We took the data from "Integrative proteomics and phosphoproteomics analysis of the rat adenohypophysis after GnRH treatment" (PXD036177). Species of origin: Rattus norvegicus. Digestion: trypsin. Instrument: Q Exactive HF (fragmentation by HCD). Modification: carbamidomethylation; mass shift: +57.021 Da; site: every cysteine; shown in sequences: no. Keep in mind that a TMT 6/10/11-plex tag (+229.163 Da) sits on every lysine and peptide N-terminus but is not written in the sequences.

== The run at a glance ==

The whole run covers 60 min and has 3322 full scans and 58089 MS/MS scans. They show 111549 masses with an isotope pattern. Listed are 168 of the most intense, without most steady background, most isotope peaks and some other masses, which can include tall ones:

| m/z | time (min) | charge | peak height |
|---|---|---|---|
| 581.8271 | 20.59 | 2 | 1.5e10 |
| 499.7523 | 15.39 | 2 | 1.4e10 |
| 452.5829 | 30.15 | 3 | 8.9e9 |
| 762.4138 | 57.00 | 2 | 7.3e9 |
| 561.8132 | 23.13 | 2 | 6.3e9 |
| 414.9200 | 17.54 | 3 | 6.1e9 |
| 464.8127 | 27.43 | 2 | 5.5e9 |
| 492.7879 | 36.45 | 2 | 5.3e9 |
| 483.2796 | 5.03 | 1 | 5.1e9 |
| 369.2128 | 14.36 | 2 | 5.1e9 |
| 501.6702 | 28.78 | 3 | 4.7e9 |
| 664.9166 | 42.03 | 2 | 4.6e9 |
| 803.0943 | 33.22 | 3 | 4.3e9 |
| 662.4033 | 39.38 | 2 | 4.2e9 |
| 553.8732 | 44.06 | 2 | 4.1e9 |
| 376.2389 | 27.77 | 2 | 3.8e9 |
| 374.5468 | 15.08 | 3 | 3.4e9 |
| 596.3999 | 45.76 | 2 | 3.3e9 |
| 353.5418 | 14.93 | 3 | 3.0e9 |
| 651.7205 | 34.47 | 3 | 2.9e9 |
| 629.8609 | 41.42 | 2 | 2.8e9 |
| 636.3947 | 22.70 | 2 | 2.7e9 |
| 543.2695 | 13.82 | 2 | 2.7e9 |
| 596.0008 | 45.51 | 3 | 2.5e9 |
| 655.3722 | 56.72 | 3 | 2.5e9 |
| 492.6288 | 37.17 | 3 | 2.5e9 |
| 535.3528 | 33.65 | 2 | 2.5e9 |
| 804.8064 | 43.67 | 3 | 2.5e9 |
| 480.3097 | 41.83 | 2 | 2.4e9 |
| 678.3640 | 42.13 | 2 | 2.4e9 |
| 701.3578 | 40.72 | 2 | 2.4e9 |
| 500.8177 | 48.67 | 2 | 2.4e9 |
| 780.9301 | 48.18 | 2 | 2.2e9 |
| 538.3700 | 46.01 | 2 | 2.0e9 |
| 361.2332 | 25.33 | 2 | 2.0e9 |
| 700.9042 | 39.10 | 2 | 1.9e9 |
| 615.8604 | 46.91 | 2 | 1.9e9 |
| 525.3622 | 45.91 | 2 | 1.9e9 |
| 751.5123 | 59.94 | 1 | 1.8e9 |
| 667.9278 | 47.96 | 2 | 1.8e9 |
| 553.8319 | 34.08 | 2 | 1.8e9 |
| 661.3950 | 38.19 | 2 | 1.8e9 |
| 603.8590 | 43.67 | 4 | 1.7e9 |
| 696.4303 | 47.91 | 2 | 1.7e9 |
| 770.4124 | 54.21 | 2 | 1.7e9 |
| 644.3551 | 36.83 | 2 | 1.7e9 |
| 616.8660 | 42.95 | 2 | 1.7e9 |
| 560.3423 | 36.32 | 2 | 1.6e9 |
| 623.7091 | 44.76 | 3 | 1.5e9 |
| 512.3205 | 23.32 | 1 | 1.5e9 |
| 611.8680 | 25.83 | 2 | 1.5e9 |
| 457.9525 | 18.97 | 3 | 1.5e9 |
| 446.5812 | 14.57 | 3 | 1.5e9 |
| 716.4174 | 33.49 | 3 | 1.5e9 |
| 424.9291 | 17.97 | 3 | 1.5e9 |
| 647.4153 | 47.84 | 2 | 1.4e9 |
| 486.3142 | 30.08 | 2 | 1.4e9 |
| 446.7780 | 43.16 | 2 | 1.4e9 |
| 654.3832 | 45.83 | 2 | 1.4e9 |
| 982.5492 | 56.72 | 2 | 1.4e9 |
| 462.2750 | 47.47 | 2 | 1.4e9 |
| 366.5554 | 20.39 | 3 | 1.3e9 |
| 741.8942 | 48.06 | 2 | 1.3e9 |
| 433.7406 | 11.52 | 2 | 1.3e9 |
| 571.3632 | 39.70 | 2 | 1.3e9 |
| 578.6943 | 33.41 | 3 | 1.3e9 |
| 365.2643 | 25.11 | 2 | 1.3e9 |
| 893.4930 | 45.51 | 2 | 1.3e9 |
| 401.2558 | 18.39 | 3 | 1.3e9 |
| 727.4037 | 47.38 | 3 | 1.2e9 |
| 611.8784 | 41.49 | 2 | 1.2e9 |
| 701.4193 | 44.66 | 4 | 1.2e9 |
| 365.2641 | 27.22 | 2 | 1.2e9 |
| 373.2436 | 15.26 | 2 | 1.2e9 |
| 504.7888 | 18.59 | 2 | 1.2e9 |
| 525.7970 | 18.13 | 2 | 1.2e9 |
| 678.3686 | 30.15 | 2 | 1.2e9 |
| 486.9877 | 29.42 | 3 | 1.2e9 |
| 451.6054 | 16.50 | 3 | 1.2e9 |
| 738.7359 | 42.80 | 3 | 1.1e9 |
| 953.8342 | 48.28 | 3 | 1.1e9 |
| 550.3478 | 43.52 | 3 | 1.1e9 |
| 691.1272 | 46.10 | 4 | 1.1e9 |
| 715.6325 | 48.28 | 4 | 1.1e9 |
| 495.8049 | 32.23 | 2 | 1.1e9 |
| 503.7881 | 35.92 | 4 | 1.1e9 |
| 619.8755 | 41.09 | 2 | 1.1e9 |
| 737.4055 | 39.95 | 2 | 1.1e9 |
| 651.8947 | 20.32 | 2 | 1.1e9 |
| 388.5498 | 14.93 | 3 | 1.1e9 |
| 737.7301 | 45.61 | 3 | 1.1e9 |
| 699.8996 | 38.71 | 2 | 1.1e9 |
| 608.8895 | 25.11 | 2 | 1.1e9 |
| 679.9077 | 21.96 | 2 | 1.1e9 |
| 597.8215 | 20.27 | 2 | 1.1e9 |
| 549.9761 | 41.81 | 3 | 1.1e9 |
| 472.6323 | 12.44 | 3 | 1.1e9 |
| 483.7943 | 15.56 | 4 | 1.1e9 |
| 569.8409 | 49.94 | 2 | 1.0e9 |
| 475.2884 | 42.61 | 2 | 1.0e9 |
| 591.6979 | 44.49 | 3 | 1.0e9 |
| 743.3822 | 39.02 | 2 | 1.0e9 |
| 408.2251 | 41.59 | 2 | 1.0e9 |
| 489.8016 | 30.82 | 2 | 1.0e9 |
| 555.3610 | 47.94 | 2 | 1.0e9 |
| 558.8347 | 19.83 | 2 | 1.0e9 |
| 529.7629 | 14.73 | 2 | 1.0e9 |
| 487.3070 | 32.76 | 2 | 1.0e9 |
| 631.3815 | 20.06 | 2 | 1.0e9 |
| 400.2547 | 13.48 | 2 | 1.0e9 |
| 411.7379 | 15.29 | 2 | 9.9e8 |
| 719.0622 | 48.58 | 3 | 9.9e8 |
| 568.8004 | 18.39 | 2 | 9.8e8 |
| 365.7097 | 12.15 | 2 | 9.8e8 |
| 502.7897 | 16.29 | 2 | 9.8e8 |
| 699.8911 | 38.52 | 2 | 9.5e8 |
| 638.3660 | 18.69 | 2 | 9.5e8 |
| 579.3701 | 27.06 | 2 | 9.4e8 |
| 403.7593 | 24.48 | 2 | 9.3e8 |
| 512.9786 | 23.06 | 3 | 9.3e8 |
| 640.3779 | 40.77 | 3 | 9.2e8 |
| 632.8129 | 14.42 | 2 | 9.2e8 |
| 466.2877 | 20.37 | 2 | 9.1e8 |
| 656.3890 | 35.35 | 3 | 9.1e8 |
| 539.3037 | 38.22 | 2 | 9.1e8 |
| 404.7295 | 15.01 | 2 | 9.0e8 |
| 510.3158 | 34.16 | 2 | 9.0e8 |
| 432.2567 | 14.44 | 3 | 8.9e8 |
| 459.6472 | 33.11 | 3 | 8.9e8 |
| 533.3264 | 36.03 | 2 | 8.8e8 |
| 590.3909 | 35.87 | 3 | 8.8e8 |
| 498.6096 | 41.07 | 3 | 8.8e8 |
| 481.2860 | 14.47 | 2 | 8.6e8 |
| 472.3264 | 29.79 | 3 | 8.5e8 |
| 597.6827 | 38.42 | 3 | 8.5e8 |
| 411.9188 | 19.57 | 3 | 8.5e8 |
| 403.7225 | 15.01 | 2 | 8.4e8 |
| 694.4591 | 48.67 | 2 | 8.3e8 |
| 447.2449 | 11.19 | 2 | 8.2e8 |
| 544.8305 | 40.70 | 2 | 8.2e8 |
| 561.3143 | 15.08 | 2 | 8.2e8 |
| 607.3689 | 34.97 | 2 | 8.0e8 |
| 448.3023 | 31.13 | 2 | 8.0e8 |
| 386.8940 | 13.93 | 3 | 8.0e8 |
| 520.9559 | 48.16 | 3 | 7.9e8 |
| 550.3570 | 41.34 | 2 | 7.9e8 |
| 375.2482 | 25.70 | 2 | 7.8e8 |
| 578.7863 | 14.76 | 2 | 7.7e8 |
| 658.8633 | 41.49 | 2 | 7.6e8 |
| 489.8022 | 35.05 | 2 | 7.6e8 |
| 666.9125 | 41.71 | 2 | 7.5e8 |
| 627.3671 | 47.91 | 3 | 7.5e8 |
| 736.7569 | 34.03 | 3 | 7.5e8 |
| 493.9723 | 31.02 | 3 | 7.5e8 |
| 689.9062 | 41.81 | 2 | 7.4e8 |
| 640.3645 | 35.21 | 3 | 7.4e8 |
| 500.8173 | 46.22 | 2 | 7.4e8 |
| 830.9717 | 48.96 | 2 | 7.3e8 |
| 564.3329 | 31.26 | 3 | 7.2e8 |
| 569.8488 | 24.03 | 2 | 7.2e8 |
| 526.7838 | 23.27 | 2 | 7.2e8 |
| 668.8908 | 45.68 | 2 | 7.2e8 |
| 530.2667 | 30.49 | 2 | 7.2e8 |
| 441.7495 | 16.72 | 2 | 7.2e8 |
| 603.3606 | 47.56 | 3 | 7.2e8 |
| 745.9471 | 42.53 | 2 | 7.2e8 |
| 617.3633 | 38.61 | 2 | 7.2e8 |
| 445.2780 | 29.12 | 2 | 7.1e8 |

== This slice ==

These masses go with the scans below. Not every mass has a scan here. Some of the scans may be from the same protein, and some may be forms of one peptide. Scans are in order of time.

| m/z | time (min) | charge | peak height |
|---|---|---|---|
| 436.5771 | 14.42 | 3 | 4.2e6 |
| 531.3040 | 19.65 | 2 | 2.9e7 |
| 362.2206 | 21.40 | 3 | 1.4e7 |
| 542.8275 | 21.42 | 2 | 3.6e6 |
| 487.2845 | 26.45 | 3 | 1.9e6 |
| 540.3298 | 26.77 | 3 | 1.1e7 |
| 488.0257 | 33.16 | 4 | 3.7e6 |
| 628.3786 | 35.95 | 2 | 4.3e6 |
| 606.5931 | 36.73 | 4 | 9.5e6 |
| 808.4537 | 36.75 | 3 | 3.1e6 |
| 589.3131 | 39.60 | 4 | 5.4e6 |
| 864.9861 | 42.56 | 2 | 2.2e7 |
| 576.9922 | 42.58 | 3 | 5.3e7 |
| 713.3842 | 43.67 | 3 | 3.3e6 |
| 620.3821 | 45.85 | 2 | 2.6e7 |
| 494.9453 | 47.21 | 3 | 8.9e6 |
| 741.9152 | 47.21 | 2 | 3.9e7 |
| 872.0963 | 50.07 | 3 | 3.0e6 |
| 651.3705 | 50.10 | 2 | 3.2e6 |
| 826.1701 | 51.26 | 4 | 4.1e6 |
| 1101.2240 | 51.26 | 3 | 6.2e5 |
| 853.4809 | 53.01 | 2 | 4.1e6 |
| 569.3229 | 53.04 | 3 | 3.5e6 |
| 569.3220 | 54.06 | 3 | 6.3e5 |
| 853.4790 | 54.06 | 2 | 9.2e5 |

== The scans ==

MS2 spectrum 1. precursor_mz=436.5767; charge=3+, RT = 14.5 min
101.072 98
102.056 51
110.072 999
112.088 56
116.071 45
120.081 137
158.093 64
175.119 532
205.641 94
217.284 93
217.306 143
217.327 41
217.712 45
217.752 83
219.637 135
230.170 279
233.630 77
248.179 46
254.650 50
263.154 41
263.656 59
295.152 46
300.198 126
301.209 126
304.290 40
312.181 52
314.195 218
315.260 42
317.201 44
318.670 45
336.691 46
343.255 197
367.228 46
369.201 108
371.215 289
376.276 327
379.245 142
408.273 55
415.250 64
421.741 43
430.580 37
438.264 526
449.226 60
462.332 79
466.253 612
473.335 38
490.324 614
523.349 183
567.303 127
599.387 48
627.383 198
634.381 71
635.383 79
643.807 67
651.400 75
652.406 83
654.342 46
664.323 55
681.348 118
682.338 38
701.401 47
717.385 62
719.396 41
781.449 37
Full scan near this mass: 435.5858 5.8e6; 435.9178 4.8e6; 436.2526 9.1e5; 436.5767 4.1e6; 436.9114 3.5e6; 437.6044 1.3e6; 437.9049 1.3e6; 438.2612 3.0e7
Possible peptides:
- LFHNTPGHR (firm, 99%)
Peak labels: 110.072 imm(H), 112.088 imm(R-NH3), 120.081 imm(F), 158.093 y1-NH3+, 175.119 y1+, 230.170 tag ion, 233.630 y4++, 295.152 y2-NH3+, 312.181 y2+, 314.195 b3++, 315.260 a1+, 343.255 b1+, 369.201 y3+, 371.215 b4++, 421.741 b5++, 449.226 y4-NH3+, 462.332 a2+, 466.253 y4+, 490.324 b2+, 567.303 y5+, 599.387 a3+, 627.383 b3+, 664.323 y6-NH3+, 681.348 y6+

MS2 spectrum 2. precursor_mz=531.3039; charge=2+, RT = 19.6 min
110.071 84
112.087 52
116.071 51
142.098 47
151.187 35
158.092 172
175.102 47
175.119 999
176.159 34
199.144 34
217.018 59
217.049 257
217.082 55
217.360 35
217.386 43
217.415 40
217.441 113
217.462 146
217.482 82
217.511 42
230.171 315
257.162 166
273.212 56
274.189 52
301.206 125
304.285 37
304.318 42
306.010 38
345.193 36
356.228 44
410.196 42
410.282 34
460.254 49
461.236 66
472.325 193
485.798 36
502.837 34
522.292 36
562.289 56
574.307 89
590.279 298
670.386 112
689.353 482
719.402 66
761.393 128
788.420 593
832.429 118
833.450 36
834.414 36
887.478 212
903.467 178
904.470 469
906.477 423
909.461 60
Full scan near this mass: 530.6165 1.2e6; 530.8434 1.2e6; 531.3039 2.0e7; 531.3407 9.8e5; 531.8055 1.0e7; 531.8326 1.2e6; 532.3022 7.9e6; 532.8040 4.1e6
Possible peptides:
- ACEVVVR (firm, 99%)
Peak labels: 112.087 imm(R-NH3), 158.092 y1-NH3+, 175.119 y1+, 199.144 internal VV, 230.171 tag ion, 257.162 y2-NH3+, 273.212 a1+, 274.189 y2+, 301.206 b1+, 356.228 y3-NH3+, 461.236 b2+, 472.325 y4+, 522.292 parent-H2O++, 562.289 a3+, 590.279 b3+, 689.353 b4+, 761.393 y6+, 788.420 b5+, 887.478 b6+

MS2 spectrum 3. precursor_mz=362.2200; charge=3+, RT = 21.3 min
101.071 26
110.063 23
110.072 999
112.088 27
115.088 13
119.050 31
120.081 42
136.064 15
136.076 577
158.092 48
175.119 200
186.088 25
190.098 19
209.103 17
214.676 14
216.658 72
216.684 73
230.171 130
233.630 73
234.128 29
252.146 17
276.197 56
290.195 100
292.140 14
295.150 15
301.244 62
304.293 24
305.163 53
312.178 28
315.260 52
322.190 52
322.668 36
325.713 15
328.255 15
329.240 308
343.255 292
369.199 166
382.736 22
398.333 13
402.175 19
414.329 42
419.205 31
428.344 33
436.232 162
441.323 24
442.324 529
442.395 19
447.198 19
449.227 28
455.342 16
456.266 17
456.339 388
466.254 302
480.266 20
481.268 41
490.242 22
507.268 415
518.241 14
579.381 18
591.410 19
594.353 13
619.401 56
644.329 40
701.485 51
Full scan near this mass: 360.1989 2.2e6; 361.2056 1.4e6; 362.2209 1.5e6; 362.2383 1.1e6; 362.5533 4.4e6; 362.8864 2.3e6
Possible peptides:
- IIYPGHR (firm, 98%)
Peak labels: 110.072 imm(H), 112.088 imm(R-NH3), 136.076 imm(Y), 158.092 y1-NH3+, 175.119 y1+, 230.171 tag ion, 233.630 y4++, 292.140 internal PGH, 295.150 y2-NH3+, 312.178 y2+, 315.260 a1+, 343.255 b1+, 369.199 y3+, 428.344 a2+, 449.227 y4-NH3+, 456.339 b2+, 466.254 y4+, 591.410 a3+, 619.401 b3+
Likely interfering peptide: VLHANFR (3+, m/z 362.55): 322.190 y2+, 436.232 y3+, 442.324 b2+, 507.268 y4+, 579.381 b3+, 644.329 y5+

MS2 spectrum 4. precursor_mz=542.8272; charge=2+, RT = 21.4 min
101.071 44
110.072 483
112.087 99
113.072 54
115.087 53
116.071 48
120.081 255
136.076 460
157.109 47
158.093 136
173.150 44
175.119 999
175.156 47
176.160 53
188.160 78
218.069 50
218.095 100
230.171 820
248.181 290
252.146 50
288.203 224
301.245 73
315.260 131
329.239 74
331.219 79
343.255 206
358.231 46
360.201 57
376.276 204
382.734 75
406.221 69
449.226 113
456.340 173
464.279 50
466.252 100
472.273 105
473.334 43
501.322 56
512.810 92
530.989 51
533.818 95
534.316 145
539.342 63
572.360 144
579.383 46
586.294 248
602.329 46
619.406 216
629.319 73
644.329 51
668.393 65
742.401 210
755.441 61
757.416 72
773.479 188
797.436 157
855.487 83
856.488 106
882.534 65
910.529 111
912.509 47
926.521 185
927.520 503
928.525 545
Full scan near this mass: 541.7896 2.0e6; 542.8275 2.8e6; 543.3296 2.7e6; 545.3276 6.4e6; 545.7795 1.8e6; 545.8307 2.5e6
The same neutral mass as scan 3, at another charge and at about the same time. The peaks in common include scan 3's b1+, b2+, b3+, y1+ and y4+.
Possible peptides:
- IIYPGHR (firm, 99%)
Peak labels: 110.072 imm(H), 112.087 imm(R-NH3), 136.076 imm(Y), 157.109 y1-H2O+, 158.093 y1-NH3+, 175.119 y1+, 230.171 tag ion, 315.260 a1+, 343.255 b1+, 449.226 y4-NH3+, 456.340 b2+, 466.252 y4+, 533.818 parent-H2O++, 534.316 parent-NH3++, 619.406 b3+, 629.319 y5+, 742.401 y6+, 773.479 b5+, 910.529 b6+

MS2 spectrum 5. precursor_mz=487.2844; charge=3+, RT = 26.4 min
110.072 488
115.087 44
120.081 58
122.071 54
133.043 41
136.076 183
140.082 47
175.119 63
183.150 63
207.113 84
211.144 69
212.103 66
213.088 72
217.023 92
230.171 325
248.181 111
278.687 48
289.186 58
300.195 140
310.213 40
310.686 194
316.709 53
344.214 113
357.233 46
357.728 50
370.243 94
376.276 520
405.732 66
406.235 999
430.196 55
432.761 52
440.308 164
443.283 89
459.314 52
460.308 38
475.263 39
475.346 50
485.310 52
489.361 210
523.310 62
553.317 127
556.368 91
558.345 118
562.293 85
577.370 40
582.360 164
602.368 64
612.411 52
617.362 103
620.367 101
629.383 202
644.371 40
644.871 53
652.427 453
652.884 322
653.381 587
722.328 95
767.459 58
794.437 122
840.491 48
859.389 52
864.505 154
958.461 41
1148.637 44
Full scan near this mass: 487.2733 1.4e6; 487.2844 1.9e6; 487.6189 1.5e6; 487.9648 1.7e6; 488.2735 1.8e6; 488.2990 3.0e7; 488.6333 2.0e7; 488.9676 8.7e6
Possible peptides:
- NLTAPNPM[Oxidation]K (fair, 80%)
Peak labels: 230.171 tag ion, 278.687 y3-CH4SO++, 310.686 y3++, 344.214 b1+, 376.276 y1+, 459.314 y2-CH4SO+, 523.310 y2+, 556.368 y3-CH4SO+, 558.345 b3+, 620.367 y3+, 629.383 b4+, 767.459 y5-CH4SO+

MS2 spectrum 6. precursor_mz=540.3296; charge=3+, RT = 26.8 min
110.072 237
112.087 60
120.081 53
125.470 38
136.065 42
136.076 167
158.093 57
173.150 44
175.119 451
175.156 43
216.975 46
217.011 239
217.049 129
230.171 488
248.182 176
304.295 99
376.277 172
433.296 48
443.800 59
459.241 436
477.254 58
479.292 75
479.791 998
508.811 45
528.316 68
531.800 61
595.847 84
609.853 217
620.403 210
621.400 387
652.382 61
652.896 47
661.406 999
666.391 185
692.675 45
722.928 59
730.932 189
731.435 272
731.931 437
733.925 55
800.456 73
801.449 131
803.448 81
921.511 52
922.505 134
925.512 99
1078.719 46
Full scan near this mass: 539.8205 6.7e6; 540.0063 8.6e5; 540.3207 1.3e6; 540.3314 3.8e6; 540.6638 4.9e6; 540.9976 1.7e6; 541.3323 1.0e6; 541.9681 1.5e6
Possible peptides:
- KQQDPYLLR (good, 95%)
Peak labels: 112.087 imm(R-NH3), 136.076 imm(Y), 158.093 y1-NH3+, 175.119 y1+, 230.171 tag ion, 479.791 b4++, 528.316 b5++, 609.853 b6++, 661.406 y5+, 666.391 b7++, 722.928 b8++

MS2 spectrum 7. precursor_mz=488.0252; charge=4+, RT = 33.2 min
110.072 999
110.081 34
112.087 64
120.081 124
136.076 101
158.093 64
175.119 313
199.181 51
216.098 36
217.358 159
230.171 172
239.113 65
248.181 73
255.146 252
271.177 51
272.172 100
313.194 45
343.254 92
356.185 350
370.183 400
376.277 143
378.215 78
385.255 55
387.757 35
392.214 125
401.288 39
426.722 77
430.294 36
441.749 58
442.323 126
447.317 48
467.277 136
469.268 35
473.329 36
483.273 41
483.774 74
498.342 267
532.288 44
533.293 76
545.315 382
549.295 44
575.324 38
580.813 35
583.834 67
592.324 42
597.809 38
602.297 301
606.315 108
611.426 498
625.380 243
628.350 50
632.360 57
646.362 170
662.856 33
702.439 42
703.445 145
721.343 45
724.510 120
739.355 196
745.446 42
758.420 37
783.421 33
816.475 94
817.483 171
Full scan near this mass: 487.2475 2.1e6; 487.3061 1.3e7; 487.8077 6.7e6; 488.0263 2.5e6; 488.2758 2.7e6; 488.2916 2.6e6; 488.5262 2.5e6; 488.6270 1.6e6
Possible peptides:
- SLDTHVTNNLHSIIR (firm, 99%)
Peak labels: 110.072 imm(H), 112.087 imm(R-NH3), 158.093 y1-NH3+, 175.119 y1+, 230.171 tag ion, 271.177 y2-NH3+, 313.194 y5++, 392.214 b5++, 401.288 y3+, 441.749 b6++, 483.774 y8++, 545.315 b3+, 549.295 b8++, 575.324 y10-NH3++, 583.834 y10++, 592.324 b14+++, 606.315 b9++, 625.380 y5+, 628.350 b4-H2O+, 646.362 b4+, 662.856 b10++, 783.421 b5+
Likely interfering peptide: EQDHIIIIPR (3+, m/z 488.29): 272.172 y2+, 385.255 y3+, 498.342 y4+, 602.297 b3+, 611.426 y5+, 724.510 y6+, 739.355 b4+

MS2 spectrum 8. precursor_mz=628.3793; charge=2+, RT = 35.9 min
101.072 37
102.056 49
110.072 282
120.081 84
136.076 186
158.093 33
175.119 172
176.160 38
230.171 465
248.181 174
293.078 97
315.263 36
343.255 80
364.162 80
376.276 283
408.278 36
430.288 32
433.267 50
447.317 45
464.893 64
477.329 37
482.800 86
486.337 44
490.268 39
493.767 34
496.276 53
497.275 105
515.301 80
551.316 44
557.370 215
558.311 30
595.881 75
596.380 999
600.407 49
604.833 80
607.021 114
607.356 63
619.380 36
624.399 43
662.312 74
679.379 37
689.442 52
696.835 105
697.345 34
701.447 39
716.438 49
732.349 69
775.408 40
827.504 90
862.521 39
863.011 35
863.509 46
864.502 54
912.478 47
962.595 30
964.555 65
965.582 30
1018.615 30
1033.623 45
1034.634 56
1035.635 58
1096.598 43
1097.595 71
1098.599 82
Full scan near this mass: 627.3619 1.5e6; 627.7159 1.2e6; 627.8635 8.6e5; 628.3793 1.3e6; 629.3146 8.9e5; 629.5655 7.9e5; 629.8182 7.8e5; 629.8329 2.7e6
Possible peptides:
- M[Oxidation]AALFTK (tentative, 60%)
Peak labels: 120.081 imm(F), 230.171 tag ion, 376.276 y1+, 477.329 y2+, 596.380 parent-CH4SO++, 607.356 y3-NH3+, 619.380 parent-H2O++, 624.399 y3+, 862.521 y6-NH3+

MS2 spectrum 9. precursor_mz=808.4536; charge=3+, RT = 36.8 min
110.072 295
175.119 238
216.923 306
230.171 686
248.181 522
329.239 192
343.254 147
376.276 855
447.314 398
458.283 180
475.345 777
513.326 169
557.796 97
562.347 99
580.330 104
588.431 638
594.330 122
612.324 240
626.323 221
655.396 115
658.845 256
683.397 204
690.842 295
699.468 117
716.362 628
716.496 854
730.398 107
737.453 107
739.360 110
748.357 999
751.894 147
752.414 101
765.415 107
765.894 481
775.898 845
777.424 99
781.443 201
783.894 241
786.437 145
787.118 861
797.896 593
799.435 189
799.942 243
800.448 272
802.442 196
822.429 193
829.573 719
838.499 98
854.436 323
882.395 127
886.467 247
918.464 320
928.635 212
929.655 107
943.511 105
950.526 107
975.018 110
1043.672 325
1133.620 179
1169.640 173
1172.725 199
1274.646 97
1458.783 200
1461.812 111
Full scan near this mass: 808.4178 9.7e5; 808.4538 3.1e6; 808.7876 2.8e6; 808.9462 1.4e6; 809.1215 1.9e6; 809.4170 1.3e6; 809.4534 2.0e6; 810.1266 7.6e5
Possible peptides:
- VGLTHTM[Oxidation]EHEDVIQIVK (firm, 99%)
Peak labels: 110.072 imm(H), 230.171 tag ion, 329.239 b1+, 376.276 y1+, 475.345 y2+, 513.326 y7-H2O++, 557.796 b8++, 588.431 y3+, 626.323 b9++, 655.396 y9++, 690.842 b10++, 699.468 y4-NH3+, 716.496 y4+, 737.453 b5+, 739.360 b11-H2O++, 748.357 b11++, 787.118 parent-CH4SO+++, 797.896 b12++, 802.442 parent-H2O+++, 829.573 y5+, 838.499 b6+, 854.436 b13++, 918.464 b14++, 928.635 y6+, 975.018 b15++, 1043.672 y7+, 1172.725 y8+

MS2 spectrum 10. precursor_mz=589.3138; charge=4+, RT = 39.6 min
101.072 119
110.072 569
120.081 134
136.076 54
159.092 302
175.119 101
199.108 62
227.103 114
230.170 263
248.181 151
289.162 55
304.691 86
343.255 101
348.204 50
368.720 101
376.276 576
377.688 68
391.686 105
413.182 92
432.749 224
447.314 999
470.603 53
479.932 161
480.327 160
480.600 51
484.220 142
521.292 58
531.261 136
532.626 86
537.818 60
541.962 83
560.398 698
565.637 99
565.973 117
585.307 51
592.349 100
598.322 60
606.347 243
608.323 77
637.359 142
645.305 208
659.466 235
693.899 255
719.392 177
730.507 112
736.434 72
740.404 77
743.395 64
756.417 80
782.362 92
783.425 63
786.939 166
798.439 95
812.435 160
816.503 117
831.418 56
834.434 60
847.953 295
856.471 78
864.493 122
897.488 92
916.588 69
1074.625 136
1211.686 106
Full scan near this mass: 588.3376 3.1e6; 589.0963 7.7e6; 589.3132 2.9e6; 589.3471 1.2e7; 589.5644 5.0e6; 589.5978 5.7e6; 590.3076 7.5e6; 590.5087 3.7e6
Possible peptides:
- GEDNHWICKPWNLAR (firm, 99%)
Peak labels: 110.072 imm(H), 159.092 imm(W), 175.119 y1+, 230.170 tag ion, 391.686 b5++, 531.261 b3+, 637.359 y8++, 645.305 b4+, 693.899 y9++, 756.417 y6+, 782.362 b5+, 786.939 y10++

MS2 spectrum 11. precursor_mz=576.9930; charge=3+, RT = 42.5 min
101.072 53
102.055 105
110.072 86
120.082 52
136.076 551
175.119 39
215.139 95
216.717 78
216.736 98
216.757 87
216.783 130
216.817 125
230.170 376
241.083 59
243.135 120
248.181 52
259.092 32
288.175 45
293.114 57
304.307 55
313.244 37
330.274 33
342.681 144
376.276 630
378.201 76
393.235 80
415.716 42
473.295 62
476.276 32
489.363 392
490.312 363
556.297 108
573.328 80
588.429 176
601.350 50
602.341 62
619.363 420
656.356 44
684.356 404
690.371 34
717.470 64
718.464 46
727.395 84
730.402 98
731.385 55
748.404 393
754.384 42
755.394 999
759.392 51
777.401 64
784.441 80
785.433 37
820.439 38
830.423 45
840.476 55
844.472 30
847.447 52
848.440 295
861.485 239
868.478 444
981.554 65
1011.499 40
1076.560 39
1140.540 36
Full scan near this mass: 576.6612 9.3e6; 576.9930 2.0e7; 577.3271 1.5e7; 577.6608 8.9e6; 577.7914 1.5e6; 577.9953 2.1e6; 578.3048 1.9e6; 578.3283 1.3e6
Possible peptides:
- YYQAILEENK (firm, 99%)
Peak labels: 101.072 imm(Q), 102.055 imm(E), 136.076 imm(Y), 215.139 internal LE-CO, 230.170 tag ion, 241.083 internal EE-H2O, 243.135 internal LE, 259.092 internal EE, 376.276 y1+, 393.235 b1+, 473.295 y2-NH3+, 556.297 b2+, 601.350 y3-H2O+, 602.341 y3-NH3+, 619.363 y3+, 656.356 a3+, 684.356 b3+, 727.395 a4+, 731.385 y4-NH3+, 748.404 y4+, 755.394 b4+, 840.476 a5+, 861.485 y5+, 868.478 b5+, 981.554 b6+

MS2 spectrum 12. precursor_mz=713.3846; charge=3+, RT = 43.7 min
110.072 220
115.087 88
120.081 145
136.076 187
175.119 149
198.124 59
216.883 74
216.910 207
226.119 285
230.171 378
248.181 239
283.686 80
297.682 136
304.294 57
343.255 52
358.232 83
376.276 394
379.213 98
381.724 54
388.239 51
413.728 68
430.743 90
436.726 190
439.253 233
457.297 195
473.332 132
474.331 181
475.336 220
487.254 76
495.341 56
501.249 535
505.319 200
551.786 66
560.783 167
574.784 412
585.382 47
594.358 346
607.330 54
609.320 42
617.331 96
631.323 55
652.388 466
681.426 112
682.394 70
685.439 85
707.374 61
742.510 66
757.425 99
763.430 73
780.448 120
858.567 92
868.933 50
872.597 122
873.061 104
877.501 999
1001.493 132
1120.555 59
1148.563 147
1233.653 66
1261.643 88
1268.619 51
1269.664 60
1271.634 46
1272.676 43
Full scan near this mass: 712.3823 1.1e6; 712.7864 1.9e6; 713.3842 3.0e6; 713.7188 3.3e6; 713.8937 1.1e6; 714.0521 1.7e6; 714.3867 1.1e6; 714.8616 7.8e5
Possible peptides:
- QVHYN[Deamidated]EFIPQFEK (firm, 99%)
Peak labels: 110.072 imm(H), 120.081 imm(F), 136.076 imm(Y), 198.124 internal PQ-CO, 226.119 internal PQ, 230.171 tag ion, 297.682 b3++, 358.232 b1+, 376.276 y1+, 379.213 b4++, 381.724 y4-H2O++, 430.743 y5-NH3++, 436.726 b5++, 439.253 y5++, 457.297 b2+, 487.254 internal EFIP, 501.249 b6++, 505.319 y2+, 574.784 b7++, 594.358 b3+, 631.323 b8++, 652.388 y3+, 707.374 parent-H2O+++, 757.425 b4+, 780.448 y4+, 877.501 y5+, 1001.493 b6+, 1148.563 b7+, 1233.653 a8+, 1261.643 b8+

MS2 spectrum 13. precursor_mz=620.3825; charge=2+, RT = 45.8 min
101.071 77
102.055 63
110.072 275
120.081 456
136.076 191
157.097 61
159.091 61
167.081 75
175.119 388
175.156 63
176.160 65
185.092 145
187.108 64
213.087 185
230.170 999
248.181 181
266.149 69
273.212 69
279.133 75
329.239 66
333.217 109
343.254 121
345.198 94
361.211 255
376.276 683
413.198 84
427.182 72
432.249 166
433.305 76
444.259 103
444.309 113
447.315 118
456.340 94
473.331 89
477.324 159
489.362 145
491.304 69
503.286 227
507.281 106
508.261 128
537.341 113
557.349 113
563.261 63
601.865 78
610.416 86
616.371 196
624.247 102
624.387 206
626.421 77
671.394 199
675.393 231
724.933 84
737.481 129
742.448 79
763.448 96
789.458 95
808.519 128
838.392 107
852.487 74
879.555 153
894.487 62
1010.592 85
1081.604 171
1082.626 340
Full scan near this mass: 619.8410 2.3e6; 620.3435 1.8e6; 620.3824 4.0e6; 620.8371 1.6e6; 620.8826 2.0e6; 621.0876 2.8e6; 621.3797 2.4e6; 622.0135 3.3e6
Possible peptides:
- MAALFTK (firm, 99%)
Peak labels: 120.081 imm(F), 230.170 tag ion, 333.217 a1+, 361.211 b1+, 376.276 y1+, 432.249 b2+, 477.324 y2+, 503.286 b3+, 616.371 b4+, 624.387 y3+, 737.481 y4+, 763.448 b5+, 808.519 y5+, 879.555 y6+
Likely interfering peptide: VDINAPDVDVQGPDWHLK (4+, m/z 619.84): 489.362 y2+, 557.349 b3+, 626.421 y3+, 671.394 b4+, 1081.604 y7+

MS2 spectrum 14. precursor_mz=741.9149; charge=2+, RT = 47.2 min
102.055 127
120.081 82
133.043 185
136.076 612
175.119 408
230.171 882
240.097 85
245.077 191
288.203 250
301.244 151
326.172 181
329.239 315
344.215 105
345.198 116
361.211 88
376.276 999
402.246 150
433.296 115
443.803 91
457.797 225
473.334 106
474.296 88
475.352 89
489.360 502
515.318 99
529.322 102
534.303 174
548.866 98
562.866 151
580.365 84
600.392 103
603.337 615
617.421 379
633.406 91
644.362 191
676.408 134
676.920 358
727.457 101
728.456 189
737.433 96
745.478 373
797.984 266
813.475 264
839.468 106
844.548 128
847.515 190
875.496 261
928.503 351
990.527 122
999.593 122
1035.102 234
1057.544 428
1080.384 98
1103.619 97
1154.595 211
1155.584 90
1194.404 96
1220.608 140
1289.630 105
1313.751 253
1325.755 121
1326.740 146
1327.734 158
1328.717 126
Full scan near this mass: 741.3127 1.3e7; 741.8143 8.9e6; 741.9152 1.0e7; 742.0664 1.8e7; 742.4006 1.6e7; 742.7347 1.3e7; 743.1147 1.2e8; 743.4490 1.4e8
Possible peptides:
- VWEVCFGK (firm, 99%)
Peak labels: 102.055 imm(E), 120.081 imm(F), 133.043 imm(C(cam)), 230.171 tag ion, 301.244 a1+, 329.239 b1+, 376.276 y1+, 433.296 y2+, 515.318 b2+, 580.365 y3+, 644.362 b3+, 839.468 y5+, 1154.595 y7+

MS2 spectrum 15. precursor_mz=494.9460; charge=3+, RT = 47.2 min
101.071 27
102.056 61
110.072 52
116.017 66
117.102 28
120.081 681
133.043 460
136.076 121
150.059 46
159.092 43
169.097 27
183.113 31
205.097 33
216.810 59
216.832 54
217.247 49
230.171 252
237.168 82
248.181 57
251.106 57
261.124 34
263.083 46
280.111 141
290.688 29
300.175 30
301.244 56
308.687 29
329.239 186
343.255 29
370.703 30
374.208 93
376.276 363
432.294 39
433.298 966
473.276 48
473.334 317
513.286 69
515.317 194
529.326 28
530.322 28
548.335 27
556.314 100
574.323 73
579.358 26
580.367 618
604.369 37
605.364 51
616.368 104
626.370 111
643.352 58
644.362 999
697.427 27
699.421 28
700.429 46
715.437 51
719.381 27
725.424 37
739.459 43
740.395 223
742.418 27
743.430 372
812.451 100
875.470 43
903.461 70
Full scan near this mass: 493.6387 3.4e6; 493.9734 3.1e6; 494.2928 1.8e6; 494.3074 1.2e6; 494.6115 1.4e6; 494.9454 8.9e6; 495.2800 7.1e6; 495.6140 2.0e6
Same neutral mass as scan 14, at another charge and at about the same time. Shared peaks include scan 14's b1+, b2+, b3+, y1+, y2+ and y3+.
Possible peptides:
- VWEVCFGK (firm, 99%)
Peak labels: 102.056 imm(E), 120.081 imm(F), 133.043 imm(C(cam)), 159.092 imm(W), 205.097 internal FG, 230.171 tag ion, 290.688 y3++, 301.244 a1+, 329.239 b1+, 370.703 y4++, 376.276 y1+, 433.298 y2+, 515.317 b2+, 580.367 y3+, 616.368 a3+, 644.362 b3+, 715.437 a4+, 725.424 b4-H2O+, 740.395 y4+, 743.430 b4+, 875.470 a5+, 903.461 b5+

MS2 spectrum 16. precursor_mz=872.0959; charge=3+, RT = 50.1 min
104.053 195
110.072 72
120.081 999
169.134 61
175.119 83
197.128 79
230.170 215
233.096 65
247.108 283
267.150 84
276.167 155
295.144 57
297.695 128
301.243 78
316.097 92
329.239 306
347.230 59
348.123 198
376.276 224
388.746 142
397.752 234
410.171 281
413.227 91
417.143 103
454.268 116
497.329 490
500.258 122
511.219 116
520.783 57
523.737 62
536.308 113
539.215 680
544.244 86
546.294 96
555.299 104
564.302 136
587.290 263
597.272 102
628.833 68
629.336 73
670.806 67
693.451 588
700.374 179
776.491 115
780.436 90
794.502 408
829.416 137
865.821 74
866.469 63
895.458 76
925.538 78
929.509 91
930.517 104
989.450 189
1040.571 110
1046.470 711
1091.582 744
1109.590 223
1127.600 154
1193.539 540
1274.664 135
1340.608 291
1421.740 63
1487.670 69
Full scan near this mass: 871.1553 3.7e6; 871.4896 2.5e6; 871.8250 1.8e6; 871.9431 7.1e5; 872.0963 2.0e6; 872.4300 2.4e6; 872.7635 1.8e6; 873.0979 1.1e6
Possible peptides:
- VPAPVTMDSFFFGCELSSHTR (firm, 99%)
Peak labels: 104.053 imm(M), 110.072 imm(H), 120.081 imm(F), 169.134 internal PV-CO, 175.119 y1+, 197.128 internal PV, 230.170 tag ion, 233.096 internal TM, 267.150 internal FF-CO, 276.167 y2+, 295.144 internal FF, 301.243 a1+, 329.239 b1+, 348.123 internal TMD, 413.227 y3+, 497.329 b3+, 500.258 y4+, 523.737 y9++, 544.244 internal PVTMD, 587.290 y5+, 597.272 y10++, 670.806 y11++, 693.451 b5+, 700.374 y6+, 776.491 b6-H2O+, 794.502 b6+, 829.416 y7+, 925.538 b7+, 989.450 y8+, 1040.571 b8+, 1046.470 y9+, 1109.590 b9-H2O+, 1127.600 b9+, 1193.539 y10+, 1274.664 b10+, 1340.608 y11+, 1421.740 b11+, 1487.670 y12+

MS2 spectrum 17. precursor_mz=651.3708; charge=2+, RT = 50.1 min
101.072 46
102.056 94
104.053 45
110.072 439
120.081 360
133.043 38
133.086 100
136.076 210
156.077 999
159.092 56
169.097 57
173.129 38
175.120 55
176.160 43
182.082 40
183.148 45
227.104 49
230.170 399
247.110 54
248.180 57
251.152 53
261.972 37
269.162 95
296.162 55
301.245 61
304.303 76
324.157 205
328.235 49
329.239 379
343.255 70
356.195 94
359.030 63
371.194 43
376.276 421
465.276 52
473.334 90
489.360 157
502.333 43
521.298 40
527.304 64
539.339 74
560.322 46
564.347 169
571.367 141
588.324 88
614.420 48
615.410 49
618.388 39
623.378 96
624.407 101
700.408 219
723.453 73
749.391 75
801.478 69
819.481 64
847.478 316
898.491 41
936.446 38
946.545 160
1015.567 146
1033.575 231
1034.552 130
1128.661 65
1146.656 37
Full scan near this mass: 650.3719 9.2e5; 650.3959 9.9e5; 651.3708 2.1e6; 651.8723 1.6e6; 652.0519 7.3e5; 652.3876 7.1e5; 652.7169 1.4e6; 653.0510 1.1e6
Possible peptides:
- LLDEFVSLH (firm, 99%)
Peak labels: 102.056 imm(E), 110.072 imm(H), 120.081 imm(F), 156.077 y1+, 230.170 tag ion, 251.152 y2-H2O+, 269.162 y2+, 343.255 b1+, 356.195 y3+, 571.367 b3+, 700.408 b4+, 819.481 a5+, 847.478 b5+, 946.545 b6+, 1015.567 b7-H2O+, 1033.575 b7+, 1128.661 b8-H2O+, 1146.656 b8+

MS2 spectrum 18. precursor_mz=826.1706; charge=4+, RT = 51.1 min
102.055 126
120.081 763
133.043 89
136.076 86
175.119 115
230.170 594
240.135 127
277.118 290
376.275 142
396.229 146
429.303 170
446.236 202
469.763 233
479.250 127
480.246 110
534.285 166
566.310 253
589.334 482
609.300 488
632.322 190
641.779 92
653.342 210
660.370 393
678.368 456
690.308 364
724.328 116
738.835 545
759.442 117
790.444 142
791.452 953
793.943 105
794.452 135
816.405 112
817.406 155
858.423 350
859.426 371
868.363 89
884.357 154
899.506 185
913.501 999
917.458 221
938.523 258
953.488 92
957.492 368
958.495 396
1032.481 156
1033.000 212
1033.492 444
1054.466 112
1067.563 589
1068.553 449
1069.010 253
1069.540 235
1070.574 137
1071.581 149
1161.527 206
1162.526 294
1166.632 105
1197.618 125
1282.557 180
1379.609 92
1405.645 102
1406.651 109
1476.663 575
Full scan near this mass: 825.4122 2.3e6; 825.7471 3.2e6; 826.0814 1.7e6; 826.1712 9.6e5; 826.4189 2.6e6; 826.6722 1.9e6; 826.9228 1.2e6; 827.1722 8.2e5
Possible peptides:
- AFTELFEVACAKPPPMGLCDYPSSR (firm, 99%)
Peak labels: 102.055 imm(E), 120.081 imm(F), 133.043 imm(C(cam)), 136.076 imm(Y), 175.119 y1+, 230.170 tag ion, 277.118 internal FE, 429.303 internal AK, 446.236 y4+, 589.334 internal CAK, 609.300 y5+, 641.779 y11++, 660.370 internal ACAK, 678.368 b4+, 690.308 y12++, 724.328 y6+, 738.835 y13++, 791.452 b5+, 884.357 y7+, 913.501 b12++, 917.458 y14++, 938.523 b6+, 1033.000 y16++, 1054.466 y9+, 1067.563 b7+, 1166.632 b8+, 1282.557 y11+, 1379.609 y12+, 1476.663 y13+
Likely interfering peptide: LCEPEVLGSVEDTYSPFFR (3+, m/z 825.41): 566.310 y4+, 653.342 y5+, 816.405 y6+, 858.423 b5+, 957.492 b6+, 1032.481 y8+, 1070.574 b7+, 1161.527 y9+

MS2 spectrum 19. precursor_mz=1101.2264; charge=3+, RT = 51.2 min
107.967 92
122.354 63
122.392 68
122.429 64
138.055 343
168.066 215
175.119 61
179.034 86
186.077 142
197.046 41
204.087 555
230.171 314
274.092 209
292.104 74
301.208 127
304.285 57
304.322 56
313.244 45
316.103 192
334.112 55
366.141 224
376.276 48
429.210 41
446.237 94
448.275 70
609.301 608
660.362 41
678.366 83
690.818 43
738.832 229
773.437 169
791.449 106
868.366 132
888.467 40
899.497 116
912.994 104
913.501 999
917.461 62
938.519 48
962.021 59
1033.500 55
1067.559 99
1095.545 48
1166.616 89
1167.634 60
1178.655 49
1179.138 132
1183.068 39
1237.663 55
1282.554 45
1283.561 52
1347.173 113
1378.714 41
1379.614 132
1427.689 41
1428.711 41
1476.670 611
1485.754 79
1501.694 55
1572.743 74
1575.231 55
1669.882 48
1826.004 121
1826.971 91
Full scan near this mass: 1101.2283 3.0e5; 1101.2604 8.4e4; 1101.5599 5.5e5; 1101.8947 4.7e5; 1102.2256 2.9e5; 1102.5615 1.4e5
The same neutral mass as scan 18, at another charge and at about the same time. Shared peaks include scan 18's y1+, y4+, y5+, y11+, y12+, y13+, y13++ and y14++.
Possible peptides:
- AFTELFEVACAKPPPMGLCDYPSSR (firm, 99%)
Peak labels: 175.119 y1+, 230.171 tag ion, 301.208 b1+, 429.210 y4-NH3+, 446.237 y4+, 448.275 b2+, 609.301 y5+, 660.362 b4-H2O+, 678.366 b4+, 738.832 y13++, 773.437 b5-H2O+, 791.449 b5+, 913.501 b12++, 917.461 y14++, 938.519 b6+, 962.021 b13++, 1067.559 b7+, 1095.545 parent-NH3+++, 1166.616 b8+, 1237.663 b9+, 1282.554 y11+, 1283.561 y11+ isotope, 1347.173 b20++, 1379.614 y12+, 1427.689 y23++, 1428.711 b21++, 1476.670 y13+, 1826.004 b12+

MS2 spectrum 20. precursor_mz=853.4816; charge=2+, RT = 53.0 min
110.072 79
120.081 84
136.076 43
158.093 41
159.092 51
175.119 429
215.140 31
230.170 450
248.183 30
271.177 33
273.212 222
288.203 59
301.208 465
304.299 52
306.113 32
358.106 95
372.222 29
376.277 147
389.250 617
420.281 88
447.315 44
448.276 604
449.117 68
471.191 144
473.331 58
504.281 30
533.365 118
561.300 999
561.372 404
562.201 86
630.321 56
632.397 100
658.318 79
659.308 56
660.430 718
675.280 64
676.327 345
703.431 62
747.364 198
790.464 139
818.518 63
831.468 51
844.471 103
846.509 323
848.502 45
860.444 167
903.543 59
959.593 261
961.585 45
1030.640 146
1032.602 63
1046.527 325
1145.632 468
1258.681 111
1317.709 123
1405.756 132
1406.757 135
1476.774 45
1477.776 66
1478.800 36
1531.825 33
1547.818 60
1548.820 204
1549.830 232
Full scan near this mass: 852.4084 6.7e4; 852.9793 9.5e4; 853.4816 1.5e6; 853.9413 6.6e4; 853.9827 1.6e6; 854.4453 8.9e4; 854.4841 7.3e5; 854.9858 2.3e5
Possible peptides:
- AFIVWLAN[Deamidated]GDTLR (firm, 99%)
Peak labels: 120.081 imm(F), 158.093 y1-NH3+, 159.092 imm(W), 175.119 y1+, 215.140 internal TL, 230.170 tag ion, 271.177 y2-NH3+, 273.212 a1+, 288.203 y2+, 301.208 b1+, 372.222 y3-NH3+, 389.250 y3+, 420.281 a2+, 448.276 b2+, 504.281 y4+, 533.365 a3+, 561.300 y5+, 658.318 y6-H2O+, 660.430 b4+, 676.327 y6+, 747.364 y7+, 818.518 a5+, 844.471 parent-H2O++, 846.509 b5+, 860.444 y8+, 959.593 b6+, 1030.640 b7+, 1046.527 y9+, 1258.681 y11+, 1317.709 b10+, 1405.756 y12+, 1406.757 y12+ isotope, 1531.825 b12+

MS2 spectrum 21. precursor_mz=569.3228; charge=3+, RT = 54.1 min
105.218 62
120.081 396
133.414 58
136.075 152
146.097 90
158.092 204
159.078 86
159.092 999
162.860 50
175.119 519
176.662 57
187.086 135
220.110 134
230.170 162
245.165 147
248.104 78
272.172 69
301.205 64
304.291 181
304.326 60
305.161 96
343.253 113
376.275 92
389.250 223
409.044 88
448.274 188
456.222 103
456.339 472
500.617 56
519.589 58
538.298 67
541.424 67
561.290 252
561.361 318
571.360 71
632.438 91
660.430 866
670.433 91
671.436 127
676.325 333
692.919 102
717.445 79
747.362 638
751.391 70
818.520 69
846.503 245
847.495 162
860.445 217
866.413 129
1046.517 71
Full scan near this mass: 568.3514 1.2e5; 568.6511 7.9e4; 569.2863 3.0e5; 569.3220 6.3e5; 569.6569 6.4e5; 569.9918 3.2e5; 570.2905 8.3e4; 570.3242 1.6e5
The same neutral mass as scan 20, in a different charge state. Shared peaks include that scan's b5+, y1+, y3+, y5+, y6+, y7+, y8+ and y9+.
Possible peptides:
- AFIVWLAN[Deamidated]GDTLR (firm, 99%)
Peak labels: 120.081 imm(F), 158.092 y1-NH3+, 159.092 imm(W), 175.119 y1+, 230.170 tag ion, 301.205 b1+, 389.250 y3+, 448.274 b2+, 561.290 y5+, 561.361 b3+, 660.430 b4+, 676.325 y6+, 747.362 y7+, 846.503 b5+, 860.445 y8+, 1046.517 y9+

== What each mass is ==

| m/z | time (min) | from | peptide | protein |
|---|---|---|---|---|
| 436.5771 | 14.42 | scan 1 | LFHNTPGHR | Tbl2 |
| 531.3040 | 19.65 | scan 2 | ACEVVVR | Sgsm2 |
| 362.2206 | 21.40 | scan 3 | IIYPGHR | Sgsm2 |
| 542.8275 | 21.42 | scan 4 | IIYPGHR | Sgsm2 |
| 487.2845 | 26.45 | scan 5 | NLTAPNPM[Oxidation]K (uncertain) | Sgsm2, if the peptide is right |
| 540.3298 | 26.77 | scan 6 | KQQDPYLLR | Tbl2 |
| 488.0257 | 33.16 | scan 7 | SLDTHVTNNLHSIIR | Ttll12 |
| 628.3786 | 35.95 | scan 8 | M[Oxidation]AALFTK (uncertain) | Sgsm2, if the peptide is right |
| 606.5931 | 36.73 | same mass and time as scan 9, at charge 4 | VGLTHTM[Oxidation]EHEDVIQIVK | Drg2 |
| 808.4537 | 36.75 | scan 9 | VGLTHTM[Oxidation]EHEDVIQIVK | Drg2 |
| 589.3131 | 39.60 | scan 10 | GEDNHWICKPWNLAR | Ttll12 |
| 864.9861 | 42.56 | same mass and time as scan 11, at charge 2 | YYQAILEENK | Ttll12 |
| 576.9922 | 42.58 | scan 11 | YYQAILEENK | Ttll12 |
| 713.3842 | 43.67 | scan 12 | QVHYN[Deamidated]EFIPQFEK | Ttll12 |
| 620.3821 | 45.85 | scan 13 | MAALFTK | Sgsm2 |
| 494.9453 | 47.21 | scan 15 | VWEVCFGK | Tbl2 |
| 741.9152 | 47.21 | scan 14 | VWEVCFGK | Tbl2 |
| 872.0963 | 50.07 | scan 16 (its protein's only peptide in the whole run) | VPAPVTMDSFFFGCELSSHTR | Npm3 (rests on one peptide) |
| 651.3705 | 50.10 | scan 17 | LLDEFVSLH | Ttll12 |
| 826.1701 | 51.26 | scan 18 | AFTELFEVACAKPPPMGLCDYPSSR | Ttll12 |
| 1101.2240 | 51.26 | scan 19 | AFTELFEVACAKPPPMGLCDYPSSR | Ttll12 |
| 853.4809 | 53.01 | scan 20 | AFIVWLAN[Deamidated]GDTLR | Tbl2 |
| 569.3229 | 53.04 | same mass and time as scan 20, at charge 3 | AFIVWLAN[Deamidated]GDTLR | Tbl2 |
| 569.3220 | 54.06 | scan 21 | AFIVWLAN[Deamidated]GDTLR | Tbl2 |
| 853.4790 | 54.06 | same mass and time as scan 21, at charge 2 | AFIVWLAN[Deamidated]GDTLR | Tbl2 |

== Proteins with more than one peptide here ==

- Scans 1, 6, 14, 15, 20 and 21: 4 peptides of Transducin beta-like protein 2 (Tbl2, A6J0E6). These scans cover residues 146-158, 251-258, 310-318 and 393-401 of its 442 residues.
- Scans 2, 3, 4 and 13: 3 peptides of Small G protein signaling modulator 2 (Sgsm2, A0A0U1RS33). These scans cover residues 68-74, 420-426 and 657-663 of its 1050 residues. Scans 5 and 8 may belong here too.
- Scans 7, 10, 11, 12, 17, 18 and 19: 6 peptides of Tubulin tyrosine ligase like 12 (Ttll12, D4A1Q9). These scans cover residues 71-79, 322-331, 455-484, 569-581 and 598-622 of its 688 residues.